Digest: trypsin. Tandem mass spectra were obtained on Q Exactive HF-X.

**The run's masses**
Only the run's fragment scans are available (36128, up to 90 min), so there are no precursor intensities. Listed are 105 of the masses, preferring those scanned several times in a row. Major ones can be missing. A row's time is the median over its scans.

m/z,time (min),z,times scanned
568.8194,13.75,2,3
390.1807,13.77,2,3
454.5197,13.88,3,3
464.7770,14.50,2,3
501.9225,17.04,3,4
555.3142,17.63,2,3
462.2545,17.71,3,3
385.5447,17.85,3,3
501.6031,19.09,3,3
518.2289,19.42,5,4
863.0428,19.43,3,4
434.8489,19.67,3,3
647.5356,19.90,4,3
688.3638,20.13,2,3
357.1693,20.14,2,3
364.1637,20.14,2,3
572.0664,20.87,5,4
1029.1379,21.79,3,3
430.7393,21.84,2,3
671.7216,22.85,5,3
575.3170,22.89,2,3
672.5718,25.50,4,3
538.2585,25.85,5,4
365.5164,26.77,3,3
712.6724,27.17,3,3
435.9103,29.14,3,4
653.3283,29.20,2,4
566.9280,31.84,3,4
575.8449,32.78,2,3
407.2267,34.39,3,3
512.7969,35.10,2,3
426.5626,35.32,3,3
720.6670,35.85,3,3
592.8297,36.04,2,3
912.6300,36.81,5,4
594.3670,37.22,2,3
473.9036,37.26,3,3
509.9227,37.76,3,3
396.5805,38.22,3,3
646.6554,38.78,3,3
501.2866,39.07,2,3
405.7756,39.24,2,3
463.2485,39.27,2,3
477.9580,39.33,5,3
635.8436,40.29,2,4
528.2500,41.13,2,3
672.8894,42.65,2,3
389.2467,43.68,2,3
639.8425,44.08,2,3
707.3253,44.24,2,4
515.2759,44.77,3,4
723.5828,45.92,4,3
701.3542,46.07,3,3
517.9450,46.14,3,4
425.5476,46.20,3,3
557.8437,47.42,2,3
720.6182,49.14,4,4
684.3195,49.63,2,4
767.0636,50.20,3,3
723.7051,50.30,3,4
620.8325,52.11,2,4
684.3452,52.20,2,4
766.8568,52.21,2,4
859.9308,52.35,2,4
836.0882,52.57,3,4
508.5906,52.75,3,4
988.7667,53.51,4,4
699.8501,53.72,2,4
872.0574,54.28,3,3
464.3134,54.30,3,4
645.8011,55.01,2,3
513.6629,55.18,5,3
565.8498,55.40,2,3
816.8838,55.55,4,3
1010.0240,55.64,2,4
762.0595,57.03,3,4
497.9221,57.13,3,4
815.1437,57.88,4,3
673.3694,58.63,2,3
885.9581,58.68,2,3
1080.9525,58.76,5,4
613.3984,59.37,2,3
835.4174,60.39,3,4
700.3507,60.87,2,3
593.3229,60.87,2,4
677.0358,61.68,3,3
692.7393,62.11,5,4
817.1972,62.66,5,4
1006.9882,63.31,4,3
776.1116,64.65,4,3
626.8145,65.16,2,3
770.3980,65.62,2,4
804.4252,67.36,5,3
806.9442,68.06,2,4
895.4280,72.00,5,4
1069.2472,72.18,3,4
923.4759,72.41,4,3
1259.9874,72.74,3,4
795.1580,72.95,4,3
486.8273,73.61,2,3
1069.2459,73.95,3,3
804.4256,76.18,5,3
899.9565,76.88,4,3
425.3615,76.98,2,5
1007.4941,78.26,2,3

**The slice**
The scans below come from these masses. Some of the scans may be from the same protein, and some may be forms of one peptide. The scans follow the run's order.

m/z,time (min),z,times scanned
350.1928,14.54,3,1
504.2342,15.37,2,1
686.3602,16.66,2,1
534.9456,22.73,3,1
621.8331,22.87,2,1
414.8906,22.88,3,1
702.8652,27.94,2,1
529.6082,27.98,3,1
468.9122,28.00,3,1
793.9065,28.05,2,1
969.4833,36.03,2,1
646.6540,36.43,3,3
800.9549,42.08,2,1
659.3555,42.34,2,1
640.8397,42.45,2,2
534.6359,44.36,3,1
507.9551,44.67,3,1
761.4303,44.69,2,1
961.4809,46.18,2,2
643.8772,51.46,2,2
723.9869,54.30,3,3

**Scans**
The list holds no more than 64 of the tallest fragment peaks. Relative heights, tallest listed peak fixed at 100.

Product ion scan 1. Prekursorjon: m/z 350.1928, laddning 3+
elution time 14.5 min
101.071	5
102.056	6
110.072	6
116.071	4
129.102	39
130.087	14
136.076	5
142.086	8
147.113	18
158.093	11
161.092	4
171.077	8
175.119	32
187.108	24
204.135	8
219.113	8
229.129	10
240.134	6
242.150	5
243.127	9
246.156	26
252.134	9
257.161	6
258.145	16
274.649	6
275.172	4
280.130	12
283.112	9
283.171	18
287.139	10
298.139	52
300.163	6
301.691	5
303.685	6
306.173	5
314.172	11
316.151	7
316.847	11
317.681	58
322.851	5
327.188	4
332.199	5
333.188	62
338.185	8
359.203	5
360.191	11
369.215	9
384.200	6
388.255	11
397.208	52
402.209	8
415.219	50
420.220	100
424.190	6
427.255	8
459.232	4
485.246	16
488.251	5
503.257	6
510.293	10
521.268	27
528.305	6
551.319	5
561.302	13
Ranking: {"EK(+58.01)VLTSSAR": "70%"}
Peak annotations: y1 at 175.119 | y2 at 246.156 | y3 at 333.188 | y4 at 420.220 | y5 at 521.268 | y6++ at 317.681 | b2 at 316.151 | b3 at 415.219 | b4 at 528.305 | b7++ at 402.209 | y1-NH3 at 158.093 | y2-NH3 at 229.129 | y5-H2O at 503.257 | y5-H2O++ at 252.134 | b2-H2O at 298.139 | b3-H2O at 397.208 | b4-H2O at 510.293 | b5-H2O++ at 306.173 | a1 at 102.056

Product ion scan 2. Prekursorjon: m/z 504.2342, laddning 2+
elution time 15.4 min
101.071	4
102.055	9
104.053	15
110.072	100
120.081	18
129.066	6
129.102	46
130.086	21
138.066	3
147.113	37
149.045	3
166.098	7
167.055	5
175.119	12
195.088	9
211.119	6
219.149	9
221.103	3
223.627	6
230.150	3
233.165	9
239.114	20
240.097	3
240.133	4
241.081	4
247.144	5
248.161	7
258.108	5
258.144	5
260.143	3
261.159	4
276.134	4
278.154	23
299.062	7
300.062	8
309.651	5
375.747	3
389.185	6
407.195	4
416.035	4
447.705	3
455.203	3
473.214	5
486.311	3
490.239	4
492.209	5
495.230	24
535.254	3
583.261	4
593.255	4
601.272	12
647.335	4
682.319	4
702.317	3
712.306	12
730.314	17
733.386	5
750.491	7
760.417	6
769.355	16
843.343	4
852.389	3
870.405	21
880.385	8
Ranking: {"HTSFQEMK": "99%"}
Peak annotations: y1 at 147.113 | y2 at 278.154 | y3 at 407.195 | y4 at 535.254 | y5 at 682.319 | y6 at 769.355 | y7 at 870.405 | b2 at 239.114 | b4 at 473.214 | b5 at 601.272 | b6 at 730.314 | y1-H2O at 129.102 | y1-NH3 at 130.086 | y2-H2O at 260.143 | y3-H2O at 389.185 | y7-H2O at 852.389 | b2-H2O at 221.103 | b4-H2O at 455.203 | b5-H2O at 583.261 | b6-H2O at 712.306 | b7-H2O at 843.343 | a2 at 211.119 | a6 at 702.317 | parent-H2O++ at 495.230 | int. QE-H2O at 240.097 | int. QE at 258.108 | int. FQ at 276.134 | int. SFQE at 492.209 | Q immonium at 101.071 | E immonium at 102.055 | M immonium at 104.053 | H immonium at 110.072 | F immonium at 120.081

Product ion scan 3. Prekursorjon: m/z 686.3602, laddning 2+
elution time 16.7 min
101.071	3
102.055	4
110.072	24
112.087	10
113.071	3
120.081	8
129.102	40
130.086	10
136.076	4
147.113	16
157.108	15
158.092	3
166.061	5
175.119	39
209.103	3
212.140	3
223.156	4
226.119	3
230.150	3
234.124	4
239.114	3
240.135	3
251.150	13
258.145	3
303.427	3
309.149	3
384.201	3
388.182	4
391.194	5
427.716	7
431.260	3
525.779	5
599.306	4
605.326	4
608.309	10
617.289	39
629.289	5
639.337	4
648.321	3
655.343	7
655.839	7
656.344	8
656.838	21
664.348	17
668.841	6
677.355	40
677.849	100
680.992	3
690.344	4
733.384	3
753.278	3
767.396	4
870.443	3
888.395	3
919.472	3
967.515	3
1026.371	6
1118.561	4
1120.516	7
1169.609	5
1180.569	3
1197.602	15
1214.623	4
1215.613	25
Ranking: {"RPTFHQSLTER": "99%"}
Peak annotations: y1 at 175.119 | y5 at 605.326 | y6 at 733.384 | y7 at 870.443 | y9 at 1118.561 | y10 at 1215.613 | y10++ at 608.309 | b5 at 639.337 | b6 at 767.396 | b6++ at 384.201 | b7++ at 427.716 | b8 at 967.515 | b10 at 1197.602 | b10++ at 599.306 | y1-H2O at 157.108 | y1-NH3 at 158.092 | y3-NH3 at 388.182 | b9-H2O++ at 525.779 | b10-NH3 at 1180.569 | a10 at 1169.609 | parent-H2O++ at 677.355 | parent-NH3++ at 677.849 | Q immonium at 101.071 | E immonium at 102.055 | H immonium at 110.072 | R-NH3 immonium at 112.087 | F immonium at 120.081

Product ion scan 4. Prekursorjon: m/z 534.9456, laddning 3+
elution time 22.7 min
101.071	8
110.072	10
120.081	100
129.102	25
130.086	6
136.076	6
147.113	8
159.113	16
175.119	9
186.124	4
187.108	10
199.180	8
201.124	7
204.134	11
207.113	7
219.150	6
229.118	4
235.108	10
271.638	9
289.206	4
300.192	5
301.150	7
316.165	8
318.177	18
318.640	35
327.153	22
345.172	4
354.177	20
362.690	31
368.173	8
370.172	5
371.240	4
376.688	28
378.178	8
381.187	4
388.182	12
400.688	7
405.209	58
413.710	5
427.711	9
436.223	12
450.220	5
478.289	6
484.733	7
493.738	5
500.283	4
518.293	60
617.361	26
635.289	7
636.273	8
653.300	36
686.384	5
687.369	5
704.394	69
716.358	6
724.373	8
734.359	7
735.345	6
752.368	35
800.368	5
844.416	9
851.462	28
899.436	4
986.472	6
Ranking: {"KDHSGQVFSVISNGK": "99%"}
Peak annotations: y1 at 147.113 | y2 at 204.134 | y3 at 318.177 | y4 at 405.209 | y5 at 518.293 | y6 at 617.361 | y7 at 704.394 | y8 at 851.462 | b3 at 381.187 | b6 at 653.300 | b6++ at 327.153 | b7 at 752.368 | b7++ at 376.688 | b8 at 899.436 | b8++ at 450.220 | b9 at 986.472 | b9++ at 493.738 | y1-H2O at 129.102 | y1-NH3 at 130.086 | y2-H2O at 186.124 | y2-NH3 at 187.108 | y3-NH3 at 301.150 | y4-NH3 at 388.182 | y5-H2O at 500.283 | y7-H2O at 686.384 | y7-NH3 at 687.369 | b6-H2O at 635.289 | b6-NH3 at 636.273 | b6-NH3++ at 318.640 | b7-H2O at 734.359 | b7-NH3 at 735.345 | b7-NH3++ at 368.173 | b9-H2O++ at 484.733 | a7 at 724.373 | int. IS at 201.124 | int. FS-CO at 207.113 | int. FS at 235.108 | int. SVI at 300.192 | Q immonium at 101.071 | H immonium at 110.072 | F immonium at 120.081

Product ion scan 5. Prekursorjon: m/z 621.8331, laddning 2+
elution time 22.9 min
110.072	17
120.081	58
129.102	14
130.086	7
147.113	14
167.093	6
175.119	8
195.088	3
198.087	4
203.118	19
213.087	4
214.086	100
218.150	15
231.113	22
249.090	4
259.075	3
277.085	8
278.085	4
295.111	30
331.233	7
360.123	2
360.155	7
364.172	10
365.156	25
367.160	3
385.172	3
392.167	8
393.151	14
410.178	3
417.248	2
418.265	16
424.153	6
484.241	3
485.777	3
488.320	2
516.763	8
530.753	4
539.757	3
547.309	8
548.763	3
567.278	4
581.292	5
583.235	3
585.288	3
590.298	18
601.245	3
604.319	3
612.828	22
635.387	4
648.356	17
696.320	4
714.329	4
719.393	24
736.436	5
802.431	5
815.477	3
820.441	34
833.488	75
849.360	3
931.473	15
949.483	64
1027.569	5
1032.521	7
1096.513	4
Ranking: {"QSGHPTFLVTR": "99%"}
Peak annotations: y1 at 175.119 | y4 at 488.320 | y5 at 635.387 | y6 at 736.436 | y7 at 833.488 | y7++ at 417.248 | y8++ at 485.777 | y9 at 1027.569 | b4 at 410.178 | y7-H2O at 815.477 | b2-H2O at 198.087 | b4-H2O at 392.167 | b4-NH3 at 393.151 | b9-H2O at 949.483 | parent-H2O++ at 612.828 | H immonium at 110.072 | F immonium at 120.081
Looks chimeric with: FM(+15.99)ETATESLAK (2+), giving y1 at 147.113 | y2 at 218.150 | b2 at 295.111 | y3 at 331.233 | y4 at 418.265 | b3 at 424.153 | y5 at 547.309 | y6 at 648.356 | y7 at 719.393 | y8 at 820.441 | y10 at 1096.513

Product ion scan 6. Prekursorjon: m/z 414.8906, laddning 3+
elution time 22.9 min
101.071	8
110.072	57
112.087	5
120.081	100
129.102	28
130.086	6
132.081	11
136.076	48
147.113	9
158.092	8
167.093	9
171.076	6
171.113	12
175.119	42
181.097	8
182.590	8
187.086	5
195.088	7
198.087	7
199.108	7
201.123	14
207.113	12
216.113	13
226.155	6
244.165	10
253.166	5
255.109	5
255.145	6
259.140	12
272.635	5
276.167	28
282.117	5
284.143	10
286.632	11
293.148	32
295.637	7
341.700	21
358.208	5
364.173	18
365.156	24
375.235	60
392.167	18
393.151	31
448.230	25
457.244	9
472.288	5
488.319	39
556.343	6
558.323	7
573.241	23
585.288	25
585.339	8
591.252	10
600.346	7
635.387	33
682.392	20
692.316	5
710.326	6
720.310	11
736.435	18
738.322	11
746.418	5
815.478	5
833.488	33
The same neutral mass as scan 5, at another charge and at about the same time. Recurring here: that scan's y1, y4, y5, y6 and y7.
Ranking: {"QSGHPTFLVTR": "99%"}
Peak annotations: y1 at 175.119 | y2 at 276.167 | y3 at 375.235 | y4 at 488.319 | y5 at 635.387 | y6 at 736.435 | y7 at 833.488 | y1-NH3 at 158.092 | y2-NH3 at 259.140 | y3-NH3 at 358.208 | y7-H2O at 815.478 | b2-H2O at 198.087 | b3-H2O at 255.109 | b4-H2O at 392.167 | b4-NH3 at 393.151 | b6-NH3 at 591.252 | b6-H2O++ at 295.637 | b7-NH3 at 738.322 | a1 at 101.071 | int. GH-CO at 167.093 | int. PT-CO at 171.113 | int. PT-H2O at 181.097 | int. GH at 195.088 | int. PT at 199.108 | int. VT at 201.123 | int. SGH at 282.117 | H immonium at 110.072 | R-NH3 immonium at 112.087 | F immonium at 120.081

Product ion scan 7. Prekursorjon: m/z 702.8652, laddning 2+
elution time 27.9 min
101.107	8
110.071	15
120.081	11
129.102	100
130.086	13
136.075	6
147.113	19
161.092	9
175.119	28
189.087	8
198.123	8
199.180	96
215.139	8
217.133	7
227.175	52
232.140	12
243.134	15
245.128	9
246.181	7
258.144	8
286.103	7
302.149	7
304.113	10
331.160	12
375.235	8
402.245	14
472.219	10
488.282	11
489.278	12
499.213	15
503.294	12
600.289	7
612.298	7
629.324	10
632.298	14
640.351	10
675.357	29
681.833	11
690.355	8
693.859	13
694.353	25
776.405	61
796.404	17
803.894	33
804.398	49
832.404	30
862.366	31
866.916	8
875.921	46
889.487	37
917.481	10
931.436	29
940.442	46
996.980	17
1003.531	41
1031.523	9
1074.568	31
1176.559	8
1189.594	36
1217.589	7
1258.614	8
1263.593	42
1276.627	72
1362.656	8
Ranking: {"KSDANLTWNSLR": "99%"}
Peak annotations: y1 at 175.119 | y3 at 375.235 | y4 at 489.278 | y5 at 675.357 | y6 at 776.405 | y7 at 889.487 | y8 at 1003.531 | y9 at 1074.568 | y10 at 1189.594 | y11 at 1276.627 | b3 at 331.160 | b6 at 629.324 | y11-H2O at 1258.614 | b2-H2O at 198.123 | b5-NH3 at 499.213 | b6-NH3 at 612.298 | a1 at 101.107 | parent-H2O++ at 693.859 | parent-NH3++ at 694.353

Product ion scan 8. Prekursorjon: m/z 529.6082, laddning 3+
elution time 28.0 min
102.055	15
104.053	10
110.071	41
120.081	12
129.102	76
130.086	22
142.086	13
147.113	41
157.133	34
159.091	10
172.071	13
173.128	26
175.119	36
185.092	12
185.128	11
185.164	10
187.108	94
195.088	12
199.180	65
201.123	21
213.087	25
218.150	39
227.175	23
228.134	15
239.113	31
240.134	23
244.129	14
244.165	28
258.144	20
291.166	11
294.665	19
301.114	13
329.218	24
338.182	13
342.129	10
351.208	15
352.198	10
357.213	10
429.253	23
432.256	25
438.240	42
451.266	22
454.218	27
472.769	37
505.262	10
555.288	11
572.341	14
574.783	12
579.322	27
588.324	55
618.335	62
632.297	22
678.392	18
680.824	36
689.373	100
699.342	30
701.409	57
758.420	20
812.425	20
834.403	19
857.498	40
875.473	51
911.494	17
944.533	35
Ranking: {"ILPDEGKMQDLEAK": "90%"}
Peak annotations: y1 at 147.113 | y2 at 218.150 | y7 at 834.403 | y10++ at 574.783 | y11++ at 632.297 | y12++ at 680.824 | y12+++ at 454.218 | b2 at 227.175 | y1-H2O at 129.102 | y1-NH3 at 130.086 | y2-NH3 at 201.123 | a2 at 199.180 | E immonium at 102.055 | M immonium at 104.053

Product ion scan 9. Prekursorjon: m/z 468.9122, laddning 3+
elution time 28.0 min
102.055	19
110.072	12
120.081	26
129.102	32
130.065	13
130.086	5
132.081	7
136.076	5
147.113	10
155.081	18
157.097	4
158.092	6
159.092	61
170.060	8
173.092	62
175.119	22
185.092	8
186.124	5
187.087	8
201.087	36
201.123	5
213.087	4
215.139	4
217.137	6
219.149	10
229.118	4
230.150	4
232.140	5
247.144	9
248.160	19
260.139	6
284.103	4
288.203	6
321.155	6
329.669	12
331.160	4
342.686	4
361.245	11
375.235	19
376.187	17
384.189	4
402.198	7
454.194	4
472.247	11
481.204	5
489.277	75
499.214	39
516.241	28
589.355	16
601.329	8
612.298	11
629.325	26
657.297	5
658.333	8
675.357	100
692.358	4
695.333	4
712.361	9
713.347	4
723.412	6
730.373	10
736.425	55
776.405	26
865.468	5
The same neutral mass as scan 7, at another charge and at about the same time. Shared peaks include scan 7's b3, b6, y1, y3, y4, y5 and y6.
Ranking: {"KSDANLTWNSLR": "99%"}
Peak annotations: y1 at 175.119 | y2 at 288.203 | y3 at 375.235 | y4 at 489.277 | y5 at 675.357 | y6 at 776.405 | b3 at 331.160 | b4 at 402.198 | b5 at 516.241 | b6 at 629.325 | b7 at 730.373 | y1-NH3 at 158.092 | y4-NH3 at 472.247 | y5-NH3 at 658.333 | y5-NH3++ at 329.669 | b4-H2O at 384.189 | b5-NH3 at 499.214 | b6-NH3 at 612.298 | b7-H2O at 712.361 | b7-NH3 at 713.347 | a6 at 601.329 | int. SL at 201.123 | int. LT at 215.139 | W immonium at 159.092

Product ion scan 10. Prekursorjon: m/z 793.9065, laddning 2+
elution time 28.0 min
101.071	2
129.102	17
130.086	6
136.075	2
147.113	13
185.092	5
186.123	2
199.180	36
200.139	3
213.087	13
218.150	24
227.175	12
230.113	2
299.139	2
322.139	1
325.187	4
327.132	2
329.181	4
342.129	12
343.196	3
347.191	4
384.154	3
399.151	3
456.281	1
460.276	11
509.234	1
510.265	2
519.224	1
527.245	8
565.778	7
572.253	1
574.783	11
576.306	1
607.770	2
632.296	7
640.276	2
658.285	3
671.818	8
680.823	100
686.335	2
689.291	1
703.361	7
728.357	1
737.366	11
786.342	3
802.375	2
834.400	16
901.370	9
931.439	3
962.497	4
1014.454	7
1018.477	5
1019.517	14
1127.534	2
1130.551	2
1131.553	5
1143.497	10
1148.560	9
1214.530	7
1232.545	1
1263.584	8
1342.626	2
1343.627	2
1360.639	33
Same neutral mass as scan 8, at another charge and at about the same time. The peaks in common include scan 8's b2, y1, y2, y7, y10++, y11++ and y12++.
Ranking: {"ILPDEGKMQDLEAK": "99%"}
Peak annotations: y1 at 147.113 | y2 at 218.150 | y3 at 347.191 | y4 at 460.276 | y6 at 703.361 | y7 at 834.400 | y8 at 962.497 | y9 at 1019.517 | y9++ at 510.265 | y10 at 1148.560 | y10++ at 574.783 | y11 at 1263.584 | y11++ at 632.296 | y12 at 1360.639 | y12++ at 680.823 | y13++ at 737.366 | b2 at 227.175 | b10 at 1127.534 | y1-H2O at 129.102 | y1-NH3 at 130.086 | y2-H2O at 200.139 | y3-H2O at 329.181 | y6-NH3 at 686.335 | y10-H2O at 1130.551 | y10-H2O++ at 565.778 | y12-H2O at 1342.626 | y12-H2O++ at 671.818 | y13-H2O++ at 728.357 | a2 at 199.180 | int. PD-CO at 185.092 | int. GK at 186.123 | int. PD at 213.087 | int. PDE at 342.129 | int. PDEG at 399.151 | int. PDEGK at 527.245 | int. PDEGKM at 658.285 | Q immonium at 101.071 | y12-H2O isotope at 1343.627

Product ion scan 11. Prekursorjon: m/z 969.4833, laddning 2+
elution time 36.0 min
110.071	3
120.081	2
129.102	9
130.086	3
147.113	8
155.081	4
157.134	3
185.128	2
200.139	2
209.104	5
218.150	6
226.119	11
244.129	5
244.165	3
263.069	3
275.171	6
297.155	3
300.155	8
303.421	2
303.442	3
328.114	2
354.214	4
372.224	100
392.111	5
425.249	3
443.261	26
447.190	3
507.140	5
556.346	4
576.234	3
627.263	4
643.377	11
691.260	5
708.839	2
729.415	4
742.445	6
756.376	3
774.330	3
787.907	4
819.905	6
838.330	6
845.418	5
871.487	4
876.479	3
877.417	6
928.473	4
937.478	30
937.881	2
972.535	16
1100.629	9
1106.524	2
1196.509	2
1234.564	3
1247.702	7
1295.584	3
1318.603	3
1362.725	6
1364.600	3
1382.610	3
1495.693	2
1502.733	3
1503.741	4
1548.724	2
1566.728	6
Ranking: {"ALDM(+15.99)EDFKTEVSIAPGAK": "99%"}
Peak annotations: y1 at 147.113 | y2 at 218.150 | y3 at 275.171 | y4 at 372.224 | y5 at 443.261 | y6 at 556.346 | y7 at 643.377 | y8 at 742.445 | y9 at 871.487 | y10 at 972.535 | y11 at 1100.629 | y12 at 1247.702 | y13 at 1362.725 | y15++ at 819.905 | y16++ at 877.417 | b2 at 185.128 | b3 at 300.155 | b4 at 447.190 | b5 at 576.234 | b6 at 691.260 | b7 at 838.330 | b10 at 1196.509 | b11 at 1295.584 | b12 at 1382.610 | b13 at 1495.693 | b14 at 1566.728 | y1-H2O at 129.102 | y1-NH3 at 130.086 | y2-H2O at 200.139 | y4-H2O at 354.214 | y15-CH4SO++ at 787.907 | y16-CH4SO++ at 845.418 | b6-CH4SO at 627.263 | b7-CH4SO at 774.330 | b12-H2O at 1364.600 | b14-CH4SO at 1502.733 | b14-H2O at 1548.724 | a2 at 157.134 | parent-CH4SO++ at 937.478 | int. PG at 155.081 | int. APG at 226.119 | int. DM(+15.99) at 263.069 | int. APGA at 297.155 | int. DM(+15.99)E at 392.111 | int. DM(+15.99)ED at 507.140 | F immonium at 120.081 | b14-CH4SO isotope at 1503.741

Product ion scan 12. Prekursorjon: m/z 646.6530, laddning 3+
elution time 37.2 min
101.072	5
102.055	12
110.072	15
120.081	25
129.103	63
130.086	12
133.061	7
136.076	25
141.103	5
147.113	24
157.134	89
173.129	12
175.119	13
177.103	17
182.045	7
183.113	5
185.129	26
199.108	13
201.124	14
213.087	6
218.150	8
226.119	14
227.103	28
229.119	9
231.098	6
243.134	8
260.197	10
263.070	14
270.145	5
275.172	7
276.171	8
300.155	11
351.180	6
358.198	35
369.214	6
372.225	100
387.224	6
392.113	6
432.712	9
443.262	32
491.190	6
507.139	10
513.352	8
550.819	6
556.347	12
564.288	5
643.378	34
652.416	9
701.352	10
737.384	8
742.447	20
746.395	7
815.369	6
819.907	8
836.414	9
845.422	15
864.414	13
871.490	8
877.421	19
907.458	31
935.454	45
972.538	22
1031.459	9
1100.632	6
The same neutral mass as scan 11, at another charge. The peaks in common include that scan's y6, y7, y8, y9, y10, y11, y15++ and y16++.
Ranking: {"ALDM(+15.99)EDFKTEVSIAPGAK": "99%"}
Peak annotations: y1 at 147.113 | y2 at 218.150 | y3 at 275.172 | y4 at 372.225 | y5 at 443.262 | y6 at 556.347 | y7 at 643.378 | y8 at 742.447 | y9 at 871.490 | y10 at 972.538 | y11 at 1100.632 | y11++ at 550.819 | y14++ at 746.395 | y15++ at 819.907 | y16++ at 877.421 | b2 at 185.129 | b3 at 300.155 | y1-H2O at 129.103 | y1-NH3 at 130.086 | y2-NH3 at 201.124 | y14-H2O++ at 737.384 | y16-CH4SO++ at 845.422 | a2 at 157.134 | int. TE-H2O at 213.087 | int. APG at 226.119 | int. LD at 229.119 | int. TE at 231.098 | int. DM(+15.99) at 263.070 | int. FK at 276.171 | int. SIAP at 369.214 | int. DM(+15.99)E at 392.113 | int. DM(+15.99)ED at 507.139 | E immonium at 102.055 | F immonium at 120.081

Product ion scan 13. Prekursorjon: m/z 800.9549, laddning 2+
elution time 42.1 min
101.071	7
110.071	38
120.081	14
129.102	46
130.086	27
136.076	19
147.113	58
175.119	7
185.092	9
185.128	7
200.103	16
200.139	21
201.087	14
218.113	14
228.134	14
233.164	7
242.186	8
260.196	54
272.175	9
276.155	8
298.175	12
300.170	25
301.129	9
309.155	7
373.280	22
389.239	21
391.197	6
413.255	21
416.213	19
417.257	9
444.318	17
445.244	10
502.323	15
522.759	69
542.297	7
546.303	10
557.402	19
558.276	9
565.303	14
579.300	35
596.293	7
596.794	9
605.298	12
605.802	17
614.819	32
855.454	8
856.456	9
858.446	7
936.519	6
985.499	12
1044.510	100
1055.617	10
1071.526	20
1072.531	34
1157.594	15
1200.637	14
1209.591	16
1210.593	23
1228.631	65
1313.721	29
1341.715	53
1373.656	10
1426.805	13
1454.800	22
Ranking: {"LFREPSQADIALLK": "99%"}
Peak annotations: y1 at 147.113 | y2 at 260.196 | y3 at 373.280 | y4 at 444.318 | y5 at 557.402 | y10 at 1055.617 | b3 at 417.257 | b4 at 546.303 | b7 at 858.446 | b9 at 1044.510 | b9++ at 522.759 | b10 at 1157.594 | b10++ at 579.300 | b11 at 1228.631 | b11++ at 614.819 | b12 at 1341.715 | b13 at 1454.800 | y1-H2O at 129.102 | y1-NH3 at 130.086 | y2-H2O at 242.186 | a2 at 233.164 | a11 at 1200.637 | a12 at 1313.721 | a13 at 1426.805 | int. PS at 185.092 | int. IA at 185.128 | int. QA at 200.103 | Q immonium at 101.071 | F immonium at 120.081

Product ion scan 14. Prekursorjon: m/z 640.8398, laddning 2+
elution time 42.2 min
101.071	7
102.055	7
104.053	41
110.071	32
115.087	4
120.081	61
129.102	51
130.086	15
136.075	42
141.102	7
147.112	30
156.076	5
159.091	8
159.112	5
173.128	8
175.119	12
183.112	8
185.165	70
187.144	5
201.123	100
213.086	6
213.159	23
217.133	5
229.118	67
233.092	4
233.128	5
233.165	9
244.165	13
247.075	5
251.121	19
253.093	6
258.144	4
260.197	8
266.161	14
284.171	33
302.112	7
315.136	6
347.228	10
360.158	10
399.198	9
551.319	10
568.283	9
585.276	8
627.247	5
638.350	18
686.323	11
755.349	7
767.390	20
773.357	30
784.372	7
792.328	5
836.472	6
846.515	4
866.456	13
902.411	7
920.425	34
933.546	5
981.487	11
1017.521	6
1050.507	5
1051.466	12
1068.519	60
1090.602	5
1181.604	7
Ranking: {"VLSDVESGFSLK": "99%"}
Peak annotations: y1 at 147.112 | y2 at 260.197 | y3 at 347.228 | y5 at 551.319 | y6 at 638.350 | y7 at 767.390 | y8 at 866.456 | y9 at 981.487 | y10 at 1068.519 | y11 at 1181.604 | b2 at 213.159 | y1-H2O at 129.102 | y1-NH3 at 130.086 | y10-H2O at 1050.507 | a2 at 185.165 | E immonium at 102.055 | F immonium at 120.081
Looks chimeric with: DLMFSTWDHK (2+), giving b2 at 229.118 | y2 at 284.171 | b3 at 360.158 | y3 at 399.198 | y4 at 585.276 | y5 at 686.323 | y6 at 773.357 | y7 at 920.425 | y8 at 1051.466

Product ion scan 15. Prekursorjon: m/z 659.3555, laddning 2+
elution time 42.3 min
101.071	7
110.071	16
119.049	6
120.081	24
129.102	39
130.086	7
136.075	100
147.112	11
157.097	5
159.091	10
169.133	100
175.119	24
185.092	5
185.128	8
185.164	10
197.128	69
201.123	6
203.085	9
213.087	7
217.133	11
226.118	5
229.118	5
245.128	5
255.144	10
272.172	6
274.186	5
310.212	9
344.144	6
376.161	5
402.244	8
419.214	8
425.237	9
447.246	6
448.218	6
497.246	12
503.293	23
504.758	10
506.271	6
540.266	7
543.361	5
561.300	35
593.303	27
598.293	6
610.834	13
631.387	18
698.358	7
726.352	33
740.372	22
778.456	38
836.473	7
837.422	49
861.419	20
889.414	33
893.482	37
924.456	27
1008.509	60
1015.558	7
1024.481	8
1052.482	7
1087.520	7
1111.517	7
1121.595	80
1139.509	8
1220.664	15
Ranking: {"PVLDDFKTQVR": "90%"}
Peak annotations: y1 at 175.119 | y2 at 274.186 | y3 at 402.244 | y4 at 503.293 | y5 at 631.387 | y6 at 778.456 | y7 at 893.482 | y7++ at 447.246 | y8 at 1008.509 | y8++ at 504.758 | y9 at 1121.595 | y9++ at 561.300 | y10 at 1220.664 | y10++ at 610.834 | b2 at 197.128 | b3 at 310.212 | b4 at 425.237 | b5 at 540.266 | a2 at 169.133 | int. LD-CO at 201.123 | int. LD at 229.118 | int. LDD at 344.144 | Q immonium at 101.071 | F immonium at 120.081

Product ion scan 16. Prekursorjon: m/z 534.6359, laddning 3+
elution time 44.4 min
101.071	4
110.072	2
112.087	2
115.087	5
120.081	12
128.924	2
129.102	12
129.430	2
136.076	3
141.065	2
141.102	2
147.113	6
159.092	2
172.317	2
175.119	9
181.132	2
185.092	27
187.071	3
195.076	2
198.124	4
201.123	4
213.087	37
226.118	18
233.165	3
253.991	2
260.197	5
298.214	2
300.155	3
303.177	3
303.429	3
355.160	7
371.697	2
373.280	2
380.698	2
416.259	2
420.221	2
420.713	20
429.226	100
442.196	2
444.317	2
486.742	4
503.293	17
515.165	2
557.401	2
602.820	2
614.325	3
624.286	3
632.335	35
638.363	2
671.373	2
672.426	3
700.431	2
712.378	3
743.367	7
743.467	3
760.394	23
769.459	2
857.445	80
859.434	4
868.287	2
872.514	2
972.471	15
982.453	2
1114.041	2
Compared with scan 13, the neutral mass is about 0.99 Da heavier. Shared peaks include that scan's y1, y2, y3, y4 and y5. Shifted by that mass: that scan's b7 to 859.434.
Ranking: {"LFREPSQ(+0.98)ADIALLK": "90%"}
Peak annotations: y1 at 147.113 | y2 at 260.197 | y3 at 373.280 | y4 at 444.317 | y5 at 557.401 | y6 at 672.426 | y7 at 743.467 | y8 at 872.514 | y12++ at 671.373 | b7 at 859.434 | y1-H2O at 129.102 | b6-H2O at 712.378 | a2 at 233.165 | R-NH3 immonium at 112.087 | F immonium at 120.081

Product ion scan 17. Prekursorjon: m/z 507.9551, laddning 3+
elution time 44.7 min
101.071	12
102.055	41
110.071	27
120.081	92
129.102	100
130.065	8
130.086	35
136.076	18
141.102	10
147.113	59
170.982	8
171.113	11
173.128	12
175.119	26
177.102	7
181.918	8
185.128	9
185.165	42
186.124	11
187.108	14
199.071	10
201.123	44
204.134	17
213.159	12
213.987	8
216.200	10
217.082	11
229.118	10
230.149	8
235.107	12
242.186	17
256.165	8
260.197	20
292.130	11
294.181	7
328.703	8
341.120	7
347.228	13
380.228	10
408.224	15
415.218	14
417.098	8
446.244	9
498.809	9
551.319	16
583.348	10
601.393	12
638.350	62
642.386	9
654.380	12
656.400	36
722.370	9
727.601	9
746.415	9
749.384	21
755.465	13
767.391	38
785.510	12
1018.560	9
Compared with scan 14, this peptide measures about 241.18 Da heavier. Recurring here: scan 14's y1, y2, y3, y5, y6 and y7.
Ranking: {"IKVLSDVESGFSLK": "99%"}
Peak annotations: y1 at 147.113 | y2 at 260.197 | y3 at 347.228 | y5 at 551.319 | y6 at 638.350 | y7 at 767.391 | b2 at 242.186 | b6 at 656.400 | b6++ at 328.703 | b7 at 755.465 | y1-H2O at 129.102 | y1-NH3 at 130.086 | y7-H2O at 749.384 | int. SGF at 292.130 | int. VLSD at 415.218 | E immonium at 102.055 | F immonium at 120.081

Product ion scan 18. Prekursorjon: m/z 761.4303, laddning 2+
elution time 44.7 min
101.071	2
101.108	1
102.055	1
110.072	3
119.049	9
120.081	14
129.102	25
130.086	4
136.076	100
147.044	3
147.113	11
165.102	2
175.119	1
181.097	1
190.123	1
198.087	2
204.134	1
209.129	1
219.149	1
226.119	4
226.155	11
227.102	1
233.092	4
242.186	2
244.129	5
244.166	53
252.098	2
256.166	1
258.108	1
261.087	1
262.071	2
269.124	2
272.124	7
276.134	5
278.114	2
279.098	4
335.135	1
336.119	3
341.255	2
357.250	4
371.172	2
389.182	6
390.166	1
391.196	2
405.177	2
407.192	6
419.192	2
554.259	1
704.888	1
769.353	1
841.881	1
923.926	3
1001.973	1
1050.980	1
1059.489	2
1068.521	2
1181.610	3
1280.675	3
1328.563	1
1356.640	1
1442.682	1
Against scan 14, the neutral mass is about 241.18 Da heavier. The peaks in common include scan 14's y1, y10 and y11.
Ranking: {"IKVLSDVESGFSLK": "90%"}
Peak annotations: y1 at 147.113 | y10 at 1068.521 | y11 at 1181.610 | y12 at 1280.675 | y13++ at 704.888 | b2 at 242.186 | b3 at 341.255 | y1-H2O at 129.102 | y1-NH3 at 130.086 | K immonium at 101.108 | E immonium at 102.055 | F immonium at 120.081

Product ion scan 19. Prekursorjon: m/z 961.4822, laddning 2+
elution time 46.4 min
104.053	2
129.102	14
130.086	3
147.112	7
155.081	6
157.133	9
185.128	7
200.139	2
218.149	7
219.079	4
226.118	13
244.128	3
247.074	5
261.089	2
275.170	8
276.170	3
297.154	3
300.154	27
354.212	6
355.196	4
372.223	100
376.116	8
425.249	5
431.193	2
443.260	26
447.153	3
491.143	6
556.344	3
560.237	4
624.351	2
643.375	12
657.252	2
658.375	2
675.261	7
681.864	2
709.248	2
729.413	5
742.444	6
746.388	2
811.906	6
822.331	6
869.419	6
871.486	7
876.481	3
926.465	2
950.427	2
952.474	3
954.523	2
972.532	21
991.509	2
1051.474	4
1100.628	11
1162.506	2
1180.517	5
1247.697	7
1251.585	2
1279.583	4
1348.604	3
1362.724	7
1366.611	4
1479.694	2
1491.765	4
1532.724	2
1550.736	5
Compared with scan 12, this peptide measures about 15.99 Da lighter. Recurring here: that scan's y5, y6, y7, y8, y9, y10, y11 and y14++. Moved by the same mass, divided by the ion's charge: that scan's y15++ to 811.906, y16++ to 869.419.
Ranking: {"ALDMEDFKTEVSIAPGAK": "99%"}
Peak annotations: y1 at 147.112 | y2 at 218.149 | y3 at 275.170 | y4 at 372.223 | y5 at 443.260 | y6 at 556.344 | y7 at 643.375 | y8 at 742.444 | y9 at 871.486 | y10 at 972.532 | y11 at 1100.628 | y12 at 1247.697 | y12++ at 624.351 | y13 at 1362.724 | y13++ at 681.864 | y14 at 1491.765 | y14++ at 746.388 | y15++ at 811.906 | y16++ at 869.419 | b2 at 185.128 | b3 at 300.154 | b4 at 431.193 | b5 at 560.237 | b6 at 675.261 | b7 at 822.331 | b8 at 950.427 | b9 at 1051.474 | b10 at 1180.517 | b11 at 1279.583 | b12 at 1366.611 | b13 at 1479.694 | b14 at 1550.736 | y1-H2O at 129.102 | y1-NH3 at 130.086 | y2-H2O at 200.139 | y4-H2O at 354.212 | y4-NH3 at 355.196 | y10-H2O at 954.523 | b6-H2O at 657.252 | b10-H2O at 1162.506 | b12-H2O at 1348.604 | b14-H2O at 1532.724 | a2 at 157.133 | a11 at 1251.585 | parent-H2O++ at 952.474 | int. PG at 155.081 | int. DM-CO at 219.079 | int. APG at 226.118 | int. DM at 247.074 | int. ME at 261.089 | int. FK at 276.170 | int. APGA at 297.154 | int. DME at 376.116 | int. DMED at 491.143 | M immonium at 104.053

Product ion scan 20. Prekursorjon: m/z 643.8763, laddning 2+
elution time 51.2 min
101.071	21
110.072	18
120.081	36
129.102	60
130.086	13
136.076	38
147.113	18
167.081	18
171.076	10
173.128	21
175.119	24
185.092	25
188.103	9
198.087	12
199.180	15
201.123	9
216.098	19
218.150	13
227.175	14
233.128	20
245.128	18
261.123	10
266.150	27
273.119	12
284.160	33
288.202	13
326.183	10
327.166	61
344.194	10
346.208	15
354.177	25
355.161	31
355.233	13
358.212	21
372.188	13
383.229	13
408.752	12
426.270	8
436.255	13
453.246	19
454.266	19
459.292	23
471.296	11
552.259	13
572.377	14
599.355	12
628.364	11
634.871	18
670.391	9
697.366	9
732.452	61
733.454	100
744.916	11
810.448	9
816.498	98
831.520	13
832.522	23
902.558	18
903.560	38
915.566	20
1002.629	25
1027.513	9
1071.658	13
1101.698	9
Ranking: {"QSGVVPFILQAK": "99%"}
Peak annotations: y1 at 147.113 | y2 at 218.150 | y3 at 346.208 | y4 at 459.292 | y5 at 572.377 | y7 at 816.498 | y7++ at 408.752 | y8 at 915.566 | y10 at 1071.658 | b2 at 216.098 | b3 at 273.119 | b4 at 372.188 | y1-H2O at 129.102 | y1-NH3 at 130.086 | y2-NH3 at 201.123 | b2-H2O at 198.087 | b4-H2O at 354.177 | b4-NH3 at 355.161 | b5-H2O at 453.246 | b7-H2O at 697.366 | b8-H2O at 810.448 | a1 at 101.071 | a2 at 188.103 | a4 at 344.194 | parent-H2O++ at 634.871 | int. ILQ at 355.233 | int. PFI at 358.212 | int. ILQA at 426.270 | int. PFIL at 471.296 | int. PFILQ at 599.355 | int. PFILQA at 670.391 | F immonium at 120.081

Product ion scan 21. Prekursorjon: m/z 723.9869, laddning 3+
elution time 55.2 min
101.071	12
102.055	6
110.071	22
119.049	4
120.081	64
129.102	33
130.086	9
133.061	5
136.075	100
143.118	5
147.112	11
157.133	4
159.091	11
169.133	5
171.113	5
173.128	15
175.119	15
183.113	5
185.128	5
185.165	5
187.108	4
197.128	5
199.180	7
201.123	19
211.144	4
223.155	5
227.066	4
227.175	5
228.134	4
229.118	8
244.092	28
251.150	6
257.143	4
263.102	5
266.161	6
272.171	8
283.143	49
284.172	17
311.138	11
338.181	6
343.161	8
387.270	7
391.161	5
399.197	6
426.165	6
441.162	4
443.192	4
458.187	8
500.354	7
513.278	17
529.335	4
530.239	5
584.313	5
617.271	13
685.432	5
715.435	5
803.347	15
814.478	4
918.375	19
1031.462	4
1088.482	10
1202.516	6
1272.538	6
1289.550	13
Ranking: {"YFDQVDISNGLDWSMDHK": "99%"}
Peak annotations: y1 at 147.112 | y2 at 284.172 | y3 at 399.197 | y4 at 530.239 | y5 at 617.271 | y6 at 803.347 | y7 at 918.375 | y8 at 1031.462 | y9 at 1088.482 | y10 at 1202.516 | y11 at 1289.550 | b2 at 311.138 | b3 at 426.165 | y1-H2O at 129.102 | y1-NH3 at 130.086 | y2-H2O at 266.161 | y11-NH3 at 1272.538 | a2 at 283.143 | int. GL-CO at 143.118 | int. GL at 171.113 | int. IS-CO at 173.128 | int. IS-H2O at 183.113 | int. IS at 201.123 | int. QV at 228.134 | int. DI at 229.118 | int. DQ at 244.092 | int. FD at 263.102 | int. DQV at 343.161 | int. FDQ at 391.161 | int. DQVD at 458.187 | Q immonium at 101.071 | H immonium at 110.071 | F immonium at 120.081 | Y immonium at 136.075 | W immonium at 159.091

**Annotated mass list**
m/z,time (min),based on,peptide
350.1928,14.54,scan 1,EK(+58.01)VLTSSAR (uncertain)
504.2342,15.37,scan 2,HTSFQEMK
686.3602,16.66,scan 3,RPTFHQSLTER
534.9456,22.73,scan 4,KDHSGQVFSVISNGK
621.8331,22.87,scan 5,QSGHPTFLVTR
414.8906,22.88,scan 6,QSGHPTFLVTR
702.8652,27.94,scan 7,KSDANLTWNSLR
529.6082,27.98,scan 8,ILPDEGKMQDLEAK
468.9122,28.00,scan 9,KSDANLTWNSLR
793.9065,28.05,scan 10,ILPDEGKMQDLEAK
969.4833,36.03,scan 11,ALDM(+15.99)EDFKTEVSIAPGAK
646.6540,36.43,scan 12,ALDM(+15.99)EDFKTEVSIAPGAK
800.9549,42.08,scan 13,LFREPSQADIALLK
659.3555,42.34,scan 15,PVLDDFKTQVR
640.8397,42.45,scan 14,VLSDVESGFSLK
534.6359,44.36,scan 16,LFREPSQ(+0.98)ADIALLK
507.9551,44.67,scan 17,IKVLSDVESGFSLK
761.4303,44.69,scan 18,IKVLSDVESGFSLK
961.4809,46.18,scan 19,ALDMEDFKTEVSIAPGAK
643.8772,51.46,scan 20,QSGVVPFILQAK
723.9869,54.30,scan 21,YFDQVDISNGLDWSMDHK